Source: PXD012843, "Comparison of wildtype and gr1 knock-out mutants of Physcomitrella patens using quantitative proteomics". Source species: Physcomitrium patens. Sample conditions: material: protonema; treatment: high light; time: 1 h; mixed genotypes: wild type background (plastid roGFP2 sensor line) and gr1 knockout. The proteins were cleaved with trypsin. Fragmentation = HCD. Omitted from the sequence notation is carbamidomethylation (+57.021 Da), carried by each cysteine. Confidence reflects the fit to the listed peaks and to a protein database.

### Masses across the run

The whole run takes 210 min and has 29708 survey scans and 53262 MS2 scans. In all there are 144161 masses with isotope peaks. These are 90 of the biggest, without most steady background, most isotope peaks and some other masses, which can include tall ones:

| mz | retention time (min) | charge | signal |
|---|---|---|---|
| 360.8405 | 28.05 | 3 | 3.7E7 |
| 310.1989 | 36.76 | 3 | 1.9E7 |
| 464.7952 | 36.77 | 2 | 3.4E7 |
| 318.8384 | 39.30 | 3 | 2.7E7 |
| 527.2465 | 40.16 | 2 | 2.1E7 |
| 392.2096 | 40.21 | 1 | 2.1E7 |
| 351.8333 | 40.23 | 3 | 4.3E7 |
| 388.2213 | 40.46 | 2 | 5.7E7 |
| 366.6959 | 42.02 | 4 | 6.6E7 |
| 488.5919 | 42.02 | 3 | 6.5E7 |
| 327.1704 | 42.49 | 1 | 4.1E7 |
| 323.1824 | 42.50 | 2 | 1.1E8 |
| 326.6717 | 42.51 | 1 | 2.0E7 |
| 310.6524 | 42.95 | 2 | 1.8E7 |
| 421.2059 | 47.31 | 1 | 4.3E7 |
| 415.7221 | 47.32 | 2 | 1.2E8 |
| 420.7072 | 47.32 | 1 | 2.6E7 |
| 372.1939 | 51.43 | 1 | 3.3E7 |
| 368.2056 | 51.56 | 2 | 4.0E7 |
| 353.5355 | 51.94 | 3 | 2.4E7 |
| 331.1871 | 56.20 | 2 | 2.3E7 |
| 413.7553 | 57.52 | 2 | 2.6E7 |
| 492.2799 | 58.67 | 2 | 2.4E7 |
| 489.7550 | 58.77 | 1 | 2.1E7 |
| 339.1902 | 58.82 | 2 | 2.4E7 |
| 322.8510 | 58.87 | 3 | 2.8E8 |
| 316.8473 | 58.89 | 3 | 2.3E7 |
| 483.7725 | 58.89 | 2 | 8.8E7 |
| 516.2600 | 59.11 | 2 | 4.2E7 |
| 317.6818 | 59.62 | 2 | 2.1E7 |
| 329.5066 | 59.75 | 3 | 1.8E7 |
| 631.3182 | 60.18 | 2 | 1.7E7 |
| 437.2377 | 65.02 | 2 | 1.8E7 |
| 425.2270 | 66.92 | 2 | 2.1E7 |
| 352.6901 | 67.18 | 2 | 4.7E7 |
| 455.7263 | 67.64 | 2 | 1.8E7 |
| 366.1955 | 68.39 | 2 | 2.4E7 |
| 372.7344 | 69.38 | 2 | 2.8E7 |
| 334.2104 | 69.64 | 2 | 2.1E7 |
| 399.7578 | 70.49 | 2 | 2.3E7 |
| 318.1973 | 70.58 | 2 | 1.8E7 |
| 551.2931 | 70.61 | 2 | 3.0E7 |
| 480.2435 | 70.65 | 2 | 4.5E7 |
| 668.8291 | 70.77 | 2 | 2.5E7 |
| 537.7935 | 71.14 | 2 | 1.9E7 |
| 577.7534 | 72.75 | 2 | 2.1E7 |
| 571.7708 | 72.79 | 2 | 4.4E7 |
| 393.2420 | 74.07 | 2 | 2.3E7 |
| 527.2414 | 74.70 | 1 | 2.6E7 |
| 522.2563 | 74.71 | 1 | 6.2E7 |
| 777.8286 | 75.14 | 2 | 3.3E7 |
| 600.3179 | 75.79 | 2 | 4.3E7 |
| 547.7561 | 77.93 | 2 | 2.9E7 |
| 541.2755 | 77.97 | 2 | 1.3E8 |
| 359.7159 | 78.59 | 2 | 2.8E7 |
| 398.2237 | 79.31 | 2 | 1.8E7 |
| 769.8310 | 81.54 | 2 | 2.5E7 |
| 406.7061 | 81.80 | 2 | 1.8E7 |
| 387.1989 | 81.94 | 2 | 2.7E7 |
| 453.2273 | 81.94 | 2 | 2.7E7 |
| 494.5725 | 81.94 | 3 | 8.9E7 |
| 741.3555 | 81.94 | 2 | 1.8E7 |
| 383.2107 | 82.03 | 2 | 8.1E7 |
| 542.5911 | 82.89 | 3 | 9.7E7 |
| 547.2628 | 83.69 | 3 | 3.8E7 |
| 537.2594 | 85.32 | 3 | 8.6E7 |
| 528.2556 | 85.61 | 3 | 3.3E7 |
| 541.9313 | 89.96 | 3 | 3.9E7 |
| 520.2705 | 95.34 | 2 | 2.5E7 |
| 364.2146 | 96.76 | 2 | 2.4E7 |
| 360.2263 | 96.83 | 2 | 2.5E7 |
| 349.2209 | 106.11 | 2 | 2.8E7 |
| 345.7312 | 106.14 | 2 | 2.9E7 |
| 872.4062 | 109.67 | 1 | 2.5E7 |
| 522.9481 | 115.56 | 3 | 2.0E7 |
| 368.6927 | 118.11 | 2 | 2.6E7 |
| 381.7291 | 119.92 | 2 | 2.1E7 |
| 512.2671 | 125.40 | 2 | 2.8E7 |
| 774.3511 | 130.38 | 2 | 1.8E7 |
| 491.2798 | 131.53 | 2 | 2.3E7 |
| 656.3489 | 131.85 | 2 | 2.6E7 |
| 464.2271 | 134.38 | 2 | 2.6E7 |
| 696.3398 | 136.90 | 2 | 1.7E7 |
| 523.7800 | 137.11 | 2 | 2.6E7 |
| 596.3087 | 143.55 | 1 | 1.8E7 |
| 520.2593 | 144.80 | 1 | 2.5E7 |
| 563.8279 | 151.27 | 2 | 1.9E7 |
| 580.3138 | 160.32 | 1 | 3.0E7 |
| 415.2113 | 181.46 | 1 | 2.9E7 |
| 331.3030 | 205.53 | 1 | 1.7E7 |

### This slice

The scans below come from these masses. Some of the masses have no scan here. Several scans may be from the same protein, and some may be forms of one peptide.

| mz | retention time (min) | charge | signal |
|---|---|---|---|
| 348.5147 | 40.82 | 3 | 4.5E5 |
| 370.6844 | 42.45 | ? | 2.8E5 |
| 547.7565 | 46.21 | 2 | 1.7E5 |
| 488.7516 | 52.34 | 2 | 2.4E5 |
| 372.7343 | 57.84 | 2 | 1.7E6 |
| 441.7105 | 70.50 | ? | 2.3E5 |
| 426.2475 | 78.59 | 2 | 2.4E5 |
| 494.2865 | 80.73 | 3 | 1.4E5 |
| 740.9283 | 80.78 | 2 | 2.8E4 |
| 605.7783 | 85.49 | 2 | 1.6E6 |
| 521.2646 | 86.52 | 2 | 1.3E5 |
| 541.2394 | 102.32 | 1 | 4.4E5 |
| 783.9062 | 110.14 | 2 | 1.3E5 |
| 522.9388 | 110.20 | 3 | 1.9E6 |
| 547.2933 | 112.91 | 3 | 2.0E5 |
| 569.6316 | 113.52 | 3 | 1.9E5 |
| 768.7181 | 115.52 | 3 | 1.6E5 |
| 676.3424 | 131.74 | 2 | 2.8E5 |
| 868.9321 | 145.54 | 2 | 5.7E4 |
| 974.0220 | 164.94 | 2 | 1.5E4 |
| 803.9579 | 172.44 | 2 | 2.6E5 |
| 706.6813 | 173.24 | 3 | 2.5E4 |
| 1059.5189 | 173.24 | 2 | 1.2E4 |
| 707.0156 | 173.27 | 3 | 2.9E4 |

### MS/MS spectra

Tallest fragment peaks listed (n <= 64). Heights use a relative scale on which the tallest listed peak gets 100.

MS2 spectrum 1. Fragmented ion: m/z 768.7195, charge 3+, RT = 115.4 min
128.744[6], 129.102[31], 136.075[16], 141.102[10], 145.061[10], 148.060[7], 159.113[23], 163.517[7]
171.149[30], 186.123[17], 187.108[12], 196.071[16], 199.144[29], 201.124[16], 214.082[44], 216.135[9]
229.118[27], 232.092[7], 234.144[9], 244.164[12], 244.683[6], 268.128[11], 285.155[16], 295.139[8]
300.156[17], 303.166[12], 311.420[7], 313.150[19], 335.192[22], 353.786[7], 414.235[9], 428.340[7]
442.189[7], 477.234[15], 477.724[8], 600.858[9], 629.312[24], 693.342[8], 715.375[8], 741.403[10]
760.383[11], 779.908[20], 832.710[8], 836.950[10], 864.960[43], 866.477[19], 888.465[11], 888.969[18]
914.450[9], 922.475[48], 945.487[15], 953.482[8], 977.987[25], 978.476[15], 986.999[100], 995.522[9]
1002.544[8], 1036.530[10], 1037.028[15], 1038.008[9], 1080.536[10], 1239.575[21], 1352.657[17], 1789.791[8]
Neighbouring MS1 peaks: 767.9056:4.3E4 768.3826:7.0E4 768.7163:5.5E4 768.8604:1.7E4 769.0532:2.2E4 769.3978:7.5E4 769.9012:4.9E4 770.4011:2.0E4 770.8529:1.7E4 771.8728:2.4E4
First choice: GSSVEDGIERPLLQEQTETSK as its M+1 isotope, 0.99
Peaks accounted for: y2+ 234.144; y3+ 335.192; y6+ 693.342; y13++ 779.908; y15++ 864.960; y16++ 922.475; y17++ 986.999; y18++ 1036.530; b2+ 145.061; b3+ 232.092; y1-H2O+ 129.102; y2-H2O+ 216.135; y17-H2O++ 977.987; y17-NH3++ 978.476; b3-H2O+ 214.082; b4-H2O+ 313.150; b5-H2O+ 442.189; int. GIE 300.156; y18++ M+1 1037.028

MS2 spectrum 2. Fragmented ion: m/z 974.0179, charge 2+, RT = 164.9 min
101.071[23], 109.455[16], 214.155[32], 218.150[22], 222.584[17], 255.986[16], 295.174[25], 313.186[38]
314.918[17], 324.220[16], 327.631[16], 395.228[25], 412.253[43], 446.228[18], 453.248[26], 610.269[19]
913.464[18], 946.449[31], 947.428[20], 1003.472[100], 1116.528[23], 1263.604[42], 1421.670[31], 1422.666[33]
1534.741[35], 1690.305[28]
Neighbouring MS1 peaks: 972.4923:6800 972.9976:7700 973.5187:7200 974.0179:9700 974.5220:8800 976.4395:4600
First choice: QIAVLSAFLGPDQSATEAK as its M+1 isotope, 0.90
Peaks accounted for: y2+ 218.150; y9+ 946.449; y10+ 1003.472; y12+ 1263.604; y14+ 1421.670; b3+ 313.186; b4+ 412.253; b3-H2O+ 295.174; b4-NH3+ 395.228; a1+ 101.071; a2+ 214.155; y14+ M+1 1422.666

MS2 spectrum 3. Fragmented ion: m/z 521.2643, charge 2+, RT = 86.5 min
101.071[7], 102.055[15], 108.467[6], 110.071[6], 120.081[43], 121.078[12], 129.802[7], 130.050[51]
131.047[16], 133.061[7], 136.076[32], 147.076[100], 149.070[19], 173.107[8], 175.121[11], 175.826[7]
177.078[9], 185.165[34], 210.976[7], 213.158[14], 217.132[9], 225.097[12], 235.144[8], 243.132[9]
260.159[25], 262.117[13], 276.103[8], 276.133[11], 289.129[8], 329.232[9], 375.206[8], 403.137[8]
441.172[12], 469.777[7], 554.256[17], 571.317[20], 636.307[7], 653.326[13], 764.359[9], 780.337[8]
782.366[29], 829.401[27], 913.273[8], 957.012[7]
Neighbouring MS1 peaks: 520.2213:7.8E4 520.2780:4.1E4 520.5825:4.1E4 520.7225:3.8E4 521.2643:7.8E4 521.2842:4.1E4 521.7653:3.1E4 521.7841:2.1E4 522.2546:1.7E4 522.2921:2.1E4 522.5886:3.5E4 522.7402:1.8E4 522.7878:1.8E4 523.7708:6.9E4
First choice: SHSELVELQ, 0.99
Peaks accounted for: y1+ 147.076; y2+ 260.159; b2+ 225.097; b4+ 441.172; b5+ 554.256; b6+ 653.326; b7+ 782.366; y1-NH3+ 130.050; y2-NH3+ 243.132; b7-H2O+ 764.359; int. LV-CO 185.165; int. LV 213.158; imm. Q 101.071; imm. E 102.055; imm. H 110.071

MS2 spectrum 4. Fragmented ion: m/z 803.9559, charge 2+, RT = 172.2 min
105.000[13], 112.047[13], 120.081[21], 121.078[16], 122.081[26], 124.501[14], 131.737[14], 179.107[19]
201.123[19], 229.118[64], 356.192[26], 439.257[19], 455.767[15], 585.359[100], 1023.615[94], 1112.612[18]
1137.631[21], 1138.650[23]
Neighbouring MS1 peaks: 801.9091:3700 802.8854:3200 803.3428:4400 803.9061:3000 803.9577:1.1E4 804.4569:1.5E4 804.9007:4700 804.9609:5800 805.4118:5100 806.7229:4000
First choice: VEIGANPDIIPDLLK, 0.90
Peaks accounted for: y5+ 585.359; y9+ 1023.615; y10+ 1137.631; b2+ 229.118; a2+ 201.123; int. IGAN 356.192; int. PDII 439.257

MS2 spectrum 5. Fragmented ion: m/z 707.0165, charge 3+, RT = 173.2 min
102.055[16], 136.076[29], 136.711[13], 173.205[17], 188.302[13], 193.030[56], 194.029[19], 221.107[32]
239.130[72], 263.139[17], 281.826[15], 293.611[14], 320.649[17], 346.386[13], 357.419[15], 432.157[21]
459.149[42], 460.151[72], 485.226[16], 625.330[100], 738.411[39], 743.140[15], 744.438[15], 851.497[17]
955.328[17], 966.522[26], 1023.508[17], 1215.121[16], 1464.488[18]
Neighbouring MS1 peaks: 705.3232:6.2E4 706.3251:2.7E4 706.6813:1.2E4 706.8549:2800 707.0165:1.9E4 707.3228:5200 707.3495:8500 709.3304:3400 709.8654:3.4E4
First choice: ETVSQTDYEVDLITTFTR as its M+1 isotope, 0.60
Peaks accounted for: y5+ 625.330; y6+ 738.411; y7+ 851.497; y8+ 966.522; a1+ 102.055; imm. Y 136.076

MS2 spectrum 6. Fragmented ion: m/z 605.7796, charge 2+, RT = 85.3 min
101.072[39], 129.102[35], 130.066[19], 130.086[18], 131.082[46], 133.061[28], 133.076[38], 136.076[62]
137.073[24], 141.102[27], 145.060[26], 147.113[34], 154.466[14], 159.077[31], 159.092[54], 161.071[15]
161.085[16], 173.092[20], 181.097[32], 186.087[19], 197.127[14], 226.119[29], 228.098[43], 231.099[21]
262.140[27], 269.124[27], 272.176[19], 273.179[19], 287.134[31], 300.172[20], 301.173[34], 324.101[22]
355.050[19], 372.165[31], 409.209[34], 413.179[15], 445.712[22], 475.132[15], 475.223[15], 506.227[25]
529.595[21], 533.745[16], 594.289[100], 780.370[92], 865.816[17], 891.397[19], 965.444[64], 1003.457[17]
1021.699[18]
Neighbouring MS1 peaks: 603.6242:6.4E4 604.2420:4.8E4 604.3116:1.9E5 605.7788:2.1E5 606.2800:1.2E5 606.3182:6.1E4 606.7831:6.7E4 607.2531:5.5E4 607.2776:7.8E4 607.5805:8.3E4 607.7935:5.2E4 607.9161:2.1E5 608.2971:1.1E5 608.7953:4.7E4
First choice: GSTGQWGQFDK, 0.99
Peaks accounted for: y1+ 147.113; y2+ 262.140; y3+ 409.209; y5+ 594.289; y6+ 780.370; y8+ 965.444; b2+ 145.060; y1-H2O+ 129.102; y1-NH3+ 130.086; y7-NH3+ 891.397; y7-H2O++ 445.712; b3-H2O+ 228.098; b5-H2O+ 413.179; int. TGQ-H2O 269.124; int. TGQ 287.134; int. GQW 372.165; imm. Q 101.072; imm. W 159.092

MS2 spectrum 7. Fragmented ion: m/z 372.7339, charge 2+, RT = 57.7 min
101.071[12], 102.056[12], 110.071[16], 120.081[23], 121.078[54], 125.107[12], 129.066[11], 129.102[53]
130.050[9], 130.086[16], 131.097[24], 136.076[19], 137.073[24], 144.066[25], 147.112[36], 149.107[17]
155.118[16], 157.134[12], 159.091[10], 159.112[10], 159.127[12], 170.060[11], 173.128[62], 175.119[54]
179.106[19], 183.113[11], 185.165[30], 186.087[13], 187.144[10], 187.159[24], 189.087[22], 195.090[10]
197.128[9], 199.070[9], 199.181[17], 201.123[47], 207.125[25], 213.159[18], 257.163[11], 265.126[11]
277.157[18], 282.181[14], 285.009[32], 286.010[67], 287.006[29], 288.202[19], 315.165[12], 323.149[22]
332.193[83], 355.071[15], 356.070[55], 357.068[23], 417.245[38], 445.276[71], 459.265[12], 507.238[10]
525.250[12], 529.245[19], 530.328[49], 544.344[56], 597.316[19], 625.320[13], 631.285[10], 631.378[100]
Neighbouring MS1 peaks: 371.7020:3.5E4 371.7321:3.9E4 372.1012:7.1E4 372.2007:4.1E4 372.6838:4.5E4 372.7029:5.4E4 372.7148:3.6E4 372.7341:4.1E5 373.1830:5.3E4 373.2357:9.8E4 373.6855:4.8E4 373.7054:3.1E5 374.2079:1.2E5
First choice: LSVLGQK, 0.45; else LSVIGQK, 0.45
I/L variants: identical fragment masses.
Peaks accounted for (top candidate): y1+ 147.112; y3+ 332.193; y4+ 445.276; y5+ 544.344; y6+ 631.378; b2+ 201.123; y1-H2O+ 129.102; y1-NH3+ 130.086; y2-H2O+ 257.163; y3-NH3+ 315.165; b2-H2O+ 183.113; b3-H2O+ 282.181; a2+ 173.128; imm. Q 101.071

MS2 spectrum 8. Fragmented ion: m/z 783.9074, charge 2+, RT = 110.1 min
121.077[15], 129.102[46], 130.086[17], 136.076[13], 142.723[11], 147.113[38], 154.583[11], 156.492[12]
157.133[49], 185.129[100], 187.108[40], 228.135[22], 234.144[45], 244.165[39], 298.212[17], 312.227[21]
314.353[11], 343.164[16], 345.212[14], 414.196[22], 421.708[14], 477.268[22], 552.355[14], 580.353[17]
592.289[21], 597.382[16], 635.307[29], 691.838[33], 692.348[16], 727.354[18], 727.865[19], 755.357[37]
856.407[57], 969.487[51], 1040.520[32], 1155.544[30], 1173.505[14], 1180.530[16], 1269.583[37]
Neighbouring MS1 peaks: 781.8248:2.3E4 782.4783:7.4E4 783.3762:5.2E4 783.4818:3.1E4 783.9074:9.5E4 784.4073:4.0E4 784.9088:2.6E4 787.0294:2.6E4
First choice: LALNDALTYDKDSK, 0.99
Peaks accounted for: y1+ 147.113; y2+ 234.144; y4+ 477.268; y5+ 592.289; y6+ 755.357; y7+ 856.407; y8+ 969.487; y9+ 1040.520; y10+ 1155.544; y11+ 1269.583; y11++ 635.307; y12++ 691.838; y13++ 727.354; b2+ 185.129; b3+ 298.212; y1-H2O+ 129.102; y1-NH3+ 130.086; a2+ 157.133; int. LN 228.135; int. ALND 414.196; imm. Y 136.076

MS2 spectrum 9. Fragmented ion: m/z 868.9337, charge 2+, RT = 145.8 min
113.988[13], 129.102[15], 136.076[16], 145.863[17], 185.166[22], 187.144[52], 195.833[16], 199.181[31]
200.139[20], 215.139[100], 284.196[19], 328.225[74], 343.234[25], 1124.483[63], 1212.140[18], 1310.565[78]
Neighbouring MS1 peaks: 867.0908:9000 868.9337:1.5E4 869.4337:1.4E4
First choice: TILVWGDTAEMAGGTSK, 0.90
Peaks accounted for: y12+ 1124.483; y13+ 1310.565; b2+ 215.139; b3+ 328.225; y1-H2O+ 129.102; a2+ 187.144

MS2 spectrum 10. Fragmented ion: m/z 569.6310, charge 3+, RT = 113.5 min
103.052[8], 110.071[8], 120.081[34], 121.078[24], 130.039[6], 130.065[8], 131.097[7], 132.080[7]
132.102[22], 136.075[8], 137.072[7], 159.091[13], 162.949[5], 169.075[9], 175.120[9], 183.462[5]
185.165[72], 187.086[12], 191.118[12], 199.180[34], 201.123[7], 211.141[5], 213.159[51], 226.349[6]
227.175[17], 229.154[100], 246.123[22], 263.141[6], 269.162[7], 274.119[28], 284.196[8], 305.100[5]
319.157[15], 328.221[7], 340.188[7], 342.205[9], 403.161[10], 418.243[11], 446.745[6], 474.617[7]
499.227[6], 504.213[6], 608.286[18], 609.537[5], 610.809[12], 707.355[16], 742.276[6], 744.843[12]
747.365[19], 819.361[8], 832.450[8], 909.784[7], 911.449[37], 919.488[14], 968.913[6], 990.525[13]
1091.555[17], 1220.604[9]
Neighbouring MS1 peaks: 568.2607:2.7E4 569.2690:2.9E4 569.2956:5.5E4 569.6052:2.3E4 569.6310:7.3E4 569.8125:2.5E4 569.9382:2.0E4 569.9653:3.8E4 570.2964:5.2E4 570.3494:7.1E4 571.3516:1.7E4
First choice: VLSWETASTAEIKDR as its M+1 isotope, 0.99
Peaks accounted for: y1+ 175.120; y3+ 418.243; y7+ 832.450; y8+ 919.488; y9+ 990.525; y10+ 1091.555; y11+ 1220.604; y11++ 610.809; y13++ 747.365; b2+ 213.159; a2+ 185.165; int. SWE 403.161; imm. W 159.091

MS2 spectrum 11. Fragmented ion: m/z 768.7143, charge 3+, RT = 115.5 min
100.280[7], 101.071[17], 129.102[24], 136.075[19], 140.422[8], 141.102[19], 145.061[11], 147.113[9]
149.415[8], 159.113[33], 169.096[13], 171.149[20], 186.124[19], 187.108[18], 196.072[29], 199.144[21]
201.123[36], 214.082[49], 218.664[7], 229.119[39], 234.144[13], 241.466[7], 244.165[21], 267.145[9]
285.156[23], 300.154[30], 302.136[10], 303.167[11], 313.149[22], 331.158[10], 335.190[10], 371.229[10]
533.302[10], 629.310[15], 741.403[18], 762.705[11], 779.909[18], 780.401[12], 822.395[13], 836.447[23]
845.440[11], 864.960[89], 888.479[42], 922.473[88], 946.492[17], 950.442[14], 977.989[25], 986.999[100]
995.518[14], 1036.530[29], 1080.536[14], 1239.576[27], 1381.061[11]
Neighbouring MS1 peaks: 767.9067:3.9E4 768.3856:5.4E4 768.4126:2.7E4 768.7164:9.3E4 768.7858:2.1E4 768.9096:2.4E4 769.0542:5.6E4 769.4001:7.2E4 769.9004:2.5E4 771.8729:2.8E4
First choice: GSSVEDGIERPLLQEQTETSK as its M+1 isotope, 0.99
Peaks accounted for: y1+ 147.113; y2+ 234.144; y3+ 335.190; y7+ 822.395; y8+ 950.442; y13++ 779.909; y14++ 836.447; y15++ 864.960; y16++ 922.473; y17++ 986.999; y18++ 1036.530; b2+ 145.061; b4+ 331.158; y1-H2O+ 129.102; y17-H2O++ 977.989; b3-H2O+ 214.082; b4-H2O+ 313.149; a4+ 303.167; precursor-NH3+++ 762.705; int. SV-CO 159.113; int. SV-H2O 169.096; int. SV 187.108; int. VE-CO 201.123; int. VE 229.119; int. GIE 300.154; imm. Q 101.071

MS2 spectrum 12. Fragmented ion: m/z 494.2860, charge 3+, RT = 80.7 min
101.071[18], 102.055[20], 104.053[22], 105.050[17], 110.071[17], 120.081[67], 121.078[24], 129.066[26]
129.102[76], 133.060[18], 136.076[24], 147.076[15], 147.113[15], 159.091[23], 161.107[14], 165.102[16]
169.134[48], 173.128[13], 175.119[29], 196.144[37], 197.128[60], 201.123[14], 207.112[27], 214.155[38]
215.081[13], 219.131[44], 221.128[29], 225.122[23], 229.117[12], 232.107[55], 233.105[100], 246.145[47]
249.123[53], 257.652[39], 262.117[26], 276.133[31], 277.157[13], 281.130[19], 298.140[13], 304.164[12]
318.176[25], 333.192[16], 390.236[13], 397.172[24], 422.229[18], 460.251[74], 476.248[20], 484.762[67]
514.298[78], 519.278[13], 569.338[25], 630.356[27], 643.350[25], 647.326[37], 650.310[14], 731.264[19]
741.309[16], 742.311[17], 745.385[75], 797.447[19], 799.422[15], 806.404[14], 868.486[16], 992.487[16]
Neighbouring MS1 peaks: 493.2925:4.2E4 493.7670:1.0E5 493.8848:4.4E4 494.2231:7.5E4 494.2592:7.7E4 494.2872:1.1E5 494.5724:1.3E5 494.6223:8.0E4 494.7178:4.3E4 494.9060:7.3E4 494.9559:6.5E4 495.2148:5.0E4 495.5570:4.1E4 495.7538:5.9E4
First choice: KIQQAIDAVPVGNK, 0.90
Peaks accounted for: y1+ 147.113; y3+ 318.176; y5+ 514.298; y5++ 257.652; y8+ 799.422; b5+ 569.338; b7+ 797.447; b8+ 868.486; y1-H2O+ 129.102; imm. Q 101.071

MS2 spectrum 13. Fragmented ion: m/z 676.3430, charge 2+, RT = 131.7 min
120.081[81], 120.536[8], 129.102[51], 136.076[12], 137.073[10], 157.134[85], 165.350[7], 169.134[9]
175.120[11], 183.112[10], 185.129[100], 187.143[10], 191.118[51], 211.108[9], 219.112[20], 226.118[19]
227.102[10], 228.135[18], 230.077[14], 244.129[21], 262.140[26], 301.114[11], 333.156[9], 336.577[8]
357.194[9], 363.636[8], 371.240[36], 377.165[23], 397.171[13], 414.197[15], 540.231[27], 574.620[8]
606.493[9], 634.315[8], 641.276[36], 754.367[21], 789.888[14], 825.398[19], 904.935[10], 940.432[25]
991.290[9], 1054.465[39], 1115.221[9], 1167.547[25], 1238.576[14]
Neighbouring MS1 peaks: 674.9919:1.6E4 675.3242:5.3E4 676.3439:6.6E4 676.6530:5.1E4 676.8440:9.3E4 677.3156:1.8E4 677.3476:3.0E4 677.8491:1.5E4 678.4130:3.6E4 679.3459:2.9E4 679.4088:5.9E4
Relative to scan 8, this peptide measures about 215.13 Da lighter. The peaks in common include scan 8's b2+. Moved by the same mass: that scan's y4+ to 262.140 (y2+ here), y5+ to 377.165 (y3+ here), y6+ to 540.231 (y4+ here), y7+ to 641.276 (y5+ here), y8+ to 754.367 (y6+ here).
First choice: LALNDALTYDKD, 0.99
Peaks accounted for: y2+ 262.140; y3+ 377.165; y4+ 540.231; y5+ 641.276; y6+ 754.367; y7+ 825.398; y8+ 940.432; y9+ 1054.465; y10+ 1167.547; y11+ 1238.576; b2+ 185.129; y2-H2O+ 244.129; a2+ 157.134; int. LN 228.135; int. ND 230.077; int. NDA 301.114; int. ALND 414.197; imm. Y 136.076

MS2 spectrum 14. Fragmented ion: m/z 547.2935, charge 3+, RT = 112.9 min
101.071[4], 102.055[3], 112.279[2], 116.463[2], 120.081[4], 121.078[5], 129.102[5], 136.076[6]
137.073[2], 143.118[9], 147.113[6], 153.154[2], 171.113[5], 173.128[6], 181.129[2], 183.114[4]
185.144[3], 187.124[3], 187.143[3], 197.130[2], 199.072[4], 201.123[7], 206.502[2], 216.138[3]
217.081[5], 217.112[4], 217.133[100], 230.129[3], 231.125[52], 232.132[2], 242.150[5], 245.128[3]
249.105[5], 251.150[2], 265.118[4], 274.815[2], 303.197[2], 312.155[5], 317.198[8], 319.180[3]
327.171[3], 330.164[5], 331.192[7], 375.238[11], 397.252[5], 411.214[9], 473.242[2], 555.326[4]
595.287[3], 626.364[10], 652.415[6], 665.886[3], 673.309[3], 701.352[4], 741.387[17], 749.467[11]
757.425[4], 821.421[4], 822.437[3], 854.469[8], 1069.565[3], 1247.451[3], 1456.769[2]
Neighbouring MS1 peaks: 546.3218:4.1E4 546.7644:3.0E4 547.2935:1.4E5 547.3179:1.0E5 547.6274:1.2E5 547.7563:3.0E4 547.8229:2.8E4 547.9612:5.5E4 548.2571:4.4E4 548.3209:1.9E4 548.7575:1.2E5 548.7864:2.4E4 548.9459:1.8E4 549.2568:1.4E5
First choice: LSELQNTLDAGTHLK, 0.99
Peaks accounted for: y1+ 147.113; y3+ 397.252; y5+ 555.326; y6+ 626.364; y7+ 741.387; y8+ 854.469; y10+ 1069.565; b2+ 201.123; b3+ 330.164; y1-H2O+ 129.102; b2-H2O+ 183.114; b3-H2O+ 312.155; a2+ 173.128; imm. Q 101.071; imm. E 102.055

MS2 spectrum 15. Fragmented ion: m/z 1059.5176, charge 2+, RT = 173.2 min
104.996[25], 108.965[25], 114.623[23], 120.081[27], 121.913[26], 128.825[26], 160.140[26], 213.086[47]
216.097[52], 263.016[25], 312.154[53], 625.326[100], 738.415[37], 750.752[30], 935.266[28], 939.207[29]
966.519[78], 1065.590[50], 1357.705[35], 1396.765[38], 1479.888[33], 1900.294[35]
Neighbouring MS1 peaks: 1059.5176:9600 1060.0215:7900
First choice: ETVSQTDYEVDLITTFTR, 0.90
Peaks accounted for: y5+ 625.326; y6+ 738.415; y8+ 966.519; y9+ 1065.590; y11+ 1357.705; b2-H2O+ 213.086; b3-H2O+ 312.154; int. SQ 216.097; imm. F 120.081

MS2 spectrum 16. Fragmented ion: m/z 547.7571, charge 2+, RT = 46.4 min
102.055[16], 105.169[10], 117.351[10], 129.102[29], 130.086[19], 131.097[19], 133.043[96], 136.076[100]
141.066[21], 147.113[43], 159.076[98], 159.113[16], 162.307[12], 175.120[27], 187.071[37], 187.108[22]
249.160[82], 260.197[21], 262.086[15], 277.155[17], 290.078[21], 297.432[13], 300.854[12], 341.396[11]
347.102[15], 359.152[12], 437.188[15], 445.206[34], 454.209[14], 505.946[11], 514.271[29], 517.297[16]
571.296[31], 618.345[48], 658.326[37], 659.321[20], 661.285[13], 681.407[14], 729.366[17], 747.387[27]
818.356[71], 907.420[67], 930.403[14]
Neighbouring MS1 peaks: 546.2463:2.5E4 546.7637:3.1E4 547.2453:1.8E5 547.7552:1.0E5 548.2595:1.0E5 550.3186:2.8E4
First choice: YLCSGPGANR, 0.99
Peaks accounted for: y1+ 175.120; y5+ 514.271; y6+ 571.296; y7+ 658.326; y8+ 818.356; b2+ 277.155; b3+ 437.188; a2+ 249.160; imm. C(cam) 133.043; imm. Y 136.076

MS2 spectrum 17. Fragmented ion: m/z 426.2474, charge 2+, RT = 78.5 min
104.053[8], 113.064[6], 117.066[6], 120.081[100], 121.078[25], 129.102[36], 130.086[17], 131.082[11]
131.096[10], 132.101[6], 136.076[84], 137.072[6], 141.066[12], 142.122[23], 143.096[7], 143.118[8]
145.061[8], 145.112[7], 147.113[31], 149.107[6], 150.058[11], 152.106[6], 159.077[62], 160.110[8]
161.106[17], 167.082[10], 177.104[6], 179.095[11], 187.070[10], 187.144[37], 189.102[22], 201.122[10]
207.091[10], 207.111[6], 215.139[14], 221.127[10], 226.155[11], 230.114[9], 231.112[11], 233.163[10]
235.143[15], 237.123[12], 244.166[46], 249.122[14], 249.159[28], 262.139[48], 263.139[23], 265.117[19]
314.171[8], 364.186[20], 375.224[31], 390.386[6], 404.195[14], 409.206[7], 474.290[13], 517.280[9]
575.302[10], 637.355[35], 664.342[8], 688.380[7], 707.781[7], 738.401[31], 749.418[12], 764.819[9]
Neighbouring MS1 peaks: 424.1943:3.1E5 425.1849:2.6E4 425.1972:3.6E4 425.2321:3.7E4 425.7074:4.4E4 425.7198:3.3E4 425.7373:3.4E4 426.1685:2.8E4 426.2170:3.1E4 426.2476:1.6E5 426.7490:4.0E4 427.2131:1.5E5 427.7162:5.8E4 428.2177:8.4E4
First choice: ITYVIDK, 0.99
Peaks accounted for: y1+ 147.113; y2+ 262.139; y3+ 375.224; y4+ 474.290; y5+ 637.355; y6+ 738.401; b2+ 215.139; y1-H2O+ 129.102; y1-NH3+ 130.086; a2+ 187.144; int. TYV 364.186; imm. Y 136.076

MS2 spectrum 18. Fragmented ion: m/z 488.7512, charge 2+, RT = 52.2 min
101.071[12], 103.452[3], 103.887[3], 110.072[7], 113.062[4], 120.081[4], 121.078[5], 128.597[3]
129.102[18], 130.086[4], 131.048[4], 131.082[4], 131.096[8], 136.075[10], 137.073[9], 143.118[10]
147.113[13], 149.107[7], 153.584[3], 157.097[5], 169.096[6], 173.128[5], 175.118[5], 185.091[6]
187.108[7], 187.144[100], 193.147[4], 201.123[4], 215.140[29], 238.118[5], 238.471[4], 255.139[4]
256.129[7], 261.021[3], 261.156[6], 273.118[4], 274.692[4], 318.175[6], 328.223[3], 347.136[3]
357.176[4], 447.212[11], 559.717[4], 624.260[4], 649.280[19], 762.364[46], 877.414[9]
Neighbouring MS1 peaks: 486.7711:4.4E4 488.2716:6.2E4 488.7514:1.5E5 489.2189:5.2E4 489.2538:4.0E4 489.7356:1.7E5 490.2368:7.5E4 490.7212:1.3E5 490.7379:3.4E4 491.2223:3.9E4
First choice: TLLSDEGNK, 0.99
Peaks accounted for: y1+ 147.113; y2+ 261.156; y3+ 318.175; y4+ 447.212; y6+ 649.280; y7+ 762.364; b2+ 215.140; b3+ 328.223; y1-H2O+ 129.102; y1-NH3+ 130.086; y5-NH3++ 273.118; a2+ 187.144; int. LS-CO 173.128; int. LS 201.123

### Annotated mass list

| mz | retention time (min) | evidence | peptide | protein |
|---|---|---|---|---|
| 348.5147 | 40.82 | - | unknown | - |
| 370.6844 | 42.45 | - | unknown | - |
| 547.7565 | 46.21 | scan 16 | YLCSGPGANR | pectinesterase (A0A2K1IXQ5) |
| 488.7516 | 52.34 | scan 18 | TLLSDEGNK | thioredoxin-dependent peroxiredoxin (A0A2K1L1M3) |
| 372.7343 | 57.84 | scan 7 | LSVLGQK (I or L uncertain) | Plant heme peroxidase family profile domain-containing protein (A0A2K1L8N1) |
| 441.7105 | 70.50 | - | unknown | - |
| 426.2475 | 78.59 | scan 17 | ITYVIDK | thioredoxin-dependent peroxiredoxin (A0A2K1L1M3) |
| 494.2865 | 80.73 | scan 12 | KIQQAIDAVPVGNK | pectinesterase (A0A2K1IXQ5) |
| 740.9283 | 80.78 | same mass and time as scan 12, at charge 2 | KIQQAIDAVPVGNK | pectinesterase (A0A2K1IXQ5) |
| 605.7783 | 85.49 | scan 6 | GSTGQWGQFDK | Plant heme peroxidase family profile domain-containing protein (A0A2K1L8N1) |
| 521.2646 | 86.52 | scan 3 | SHSELVELQ | V-type proton ATPase subunit a (A0A2K1ICJ6) |
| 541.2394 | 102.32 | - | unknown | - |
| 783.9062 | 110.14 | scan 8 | LALNDALTYDKDSK | Plant heme peroxidase family profile domain-containing protein (A0A2K1L8N1) |
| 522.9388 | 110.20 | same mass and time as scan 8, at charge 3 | LALNDALTYDKDSK | Plant heme peroxidase family profile domain-containing protein (A0A2K1L8N1) |
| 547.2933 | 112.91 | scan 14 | LSELQNTLDAGTHLK | V-type proton ATPase subunit a (A0A2K1ICJ6) |
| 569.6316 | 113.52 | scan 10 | VLSWETASTAEIKDR as its M+1 isotope | a variant or close relative of Plant heme peroxidase family profile domain-containing protein (A0A2K1L8N1) |
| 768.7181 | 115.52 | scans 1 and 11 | GSSVEDGIERPLLQEQTETSK as its M+1 isotope | V-type proton ATPase subunit a (A0A2K1ICJ6) |
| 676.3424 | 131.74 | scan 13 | LALNDALTYDKD | Plant heme peroxidase family profile domain-containing protein (A0A2K1L8N1) |
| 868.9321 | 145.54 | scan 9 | TILVWGDTAEMAGGTSK | pectinesterase (A0A2K1IXQ5) |
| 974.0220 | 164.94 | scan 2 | QIAVLSAFLGPDQSATEAK as its M+1 isotope | Plant heme peroxidase family profile domain-containing protein (A0A2K1L8N1) |
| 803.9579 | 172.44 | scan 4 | VEIGANPDIIPDLLK | a variant or close relative of Plant heme peroxidase family profile domain-containing protein (A0A2K1L8N1) |
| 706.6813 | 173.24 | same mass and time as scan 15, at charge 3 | ETVSQTDYEVDLITTFTR | Plant heme peroxidase family profile domain-containing protein (A0A2K1L8N1) |
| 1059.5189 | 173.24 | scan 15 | ETVSQTDYEVDLITTFTR | Plant heme peroxidase family profile domain-containing protein (A0A2K1L8N1) |
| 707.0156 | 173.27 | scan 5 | ETVSQTDYEVDLITTFTR as its M+1 isotope (uncertain) | Plant heme peroxidase family profile domain-containing protein (A0A2K1L8N1), if the peptide is right |

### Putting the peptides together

- Scans 1, 3, 11 and 14: 3 peptides of V-type proton ATPase subunit a (LOC112277881, A0A2K1ICJ6). These scans cover residues 120-128, 157-177 and 278-292 of its 817 residues.
- Scans 2, 4, 6, 7, 8, 10, 13 and 15: 8 peptides of Plant heme peroxidase family profile domain-containing protein (LOC112273502, A0A2K1L8N1) or of its close relatives. Scan 5 may belong here too.
- Scans 9, 12 and 16: 3 peptides of pectinesterase (LOC112296037, A0A2K1IXQ5). These scans cover residues 88-101, 135-151 and 326-335 of its 367 residues.
- Scans 17 and 18: 2 peptides of thioredoxin-dependent peroxiredoxin (PHYPA_002718, A0A2K1L1M3). These scans cover residues 203-211 and 230-236 of its 263 residues.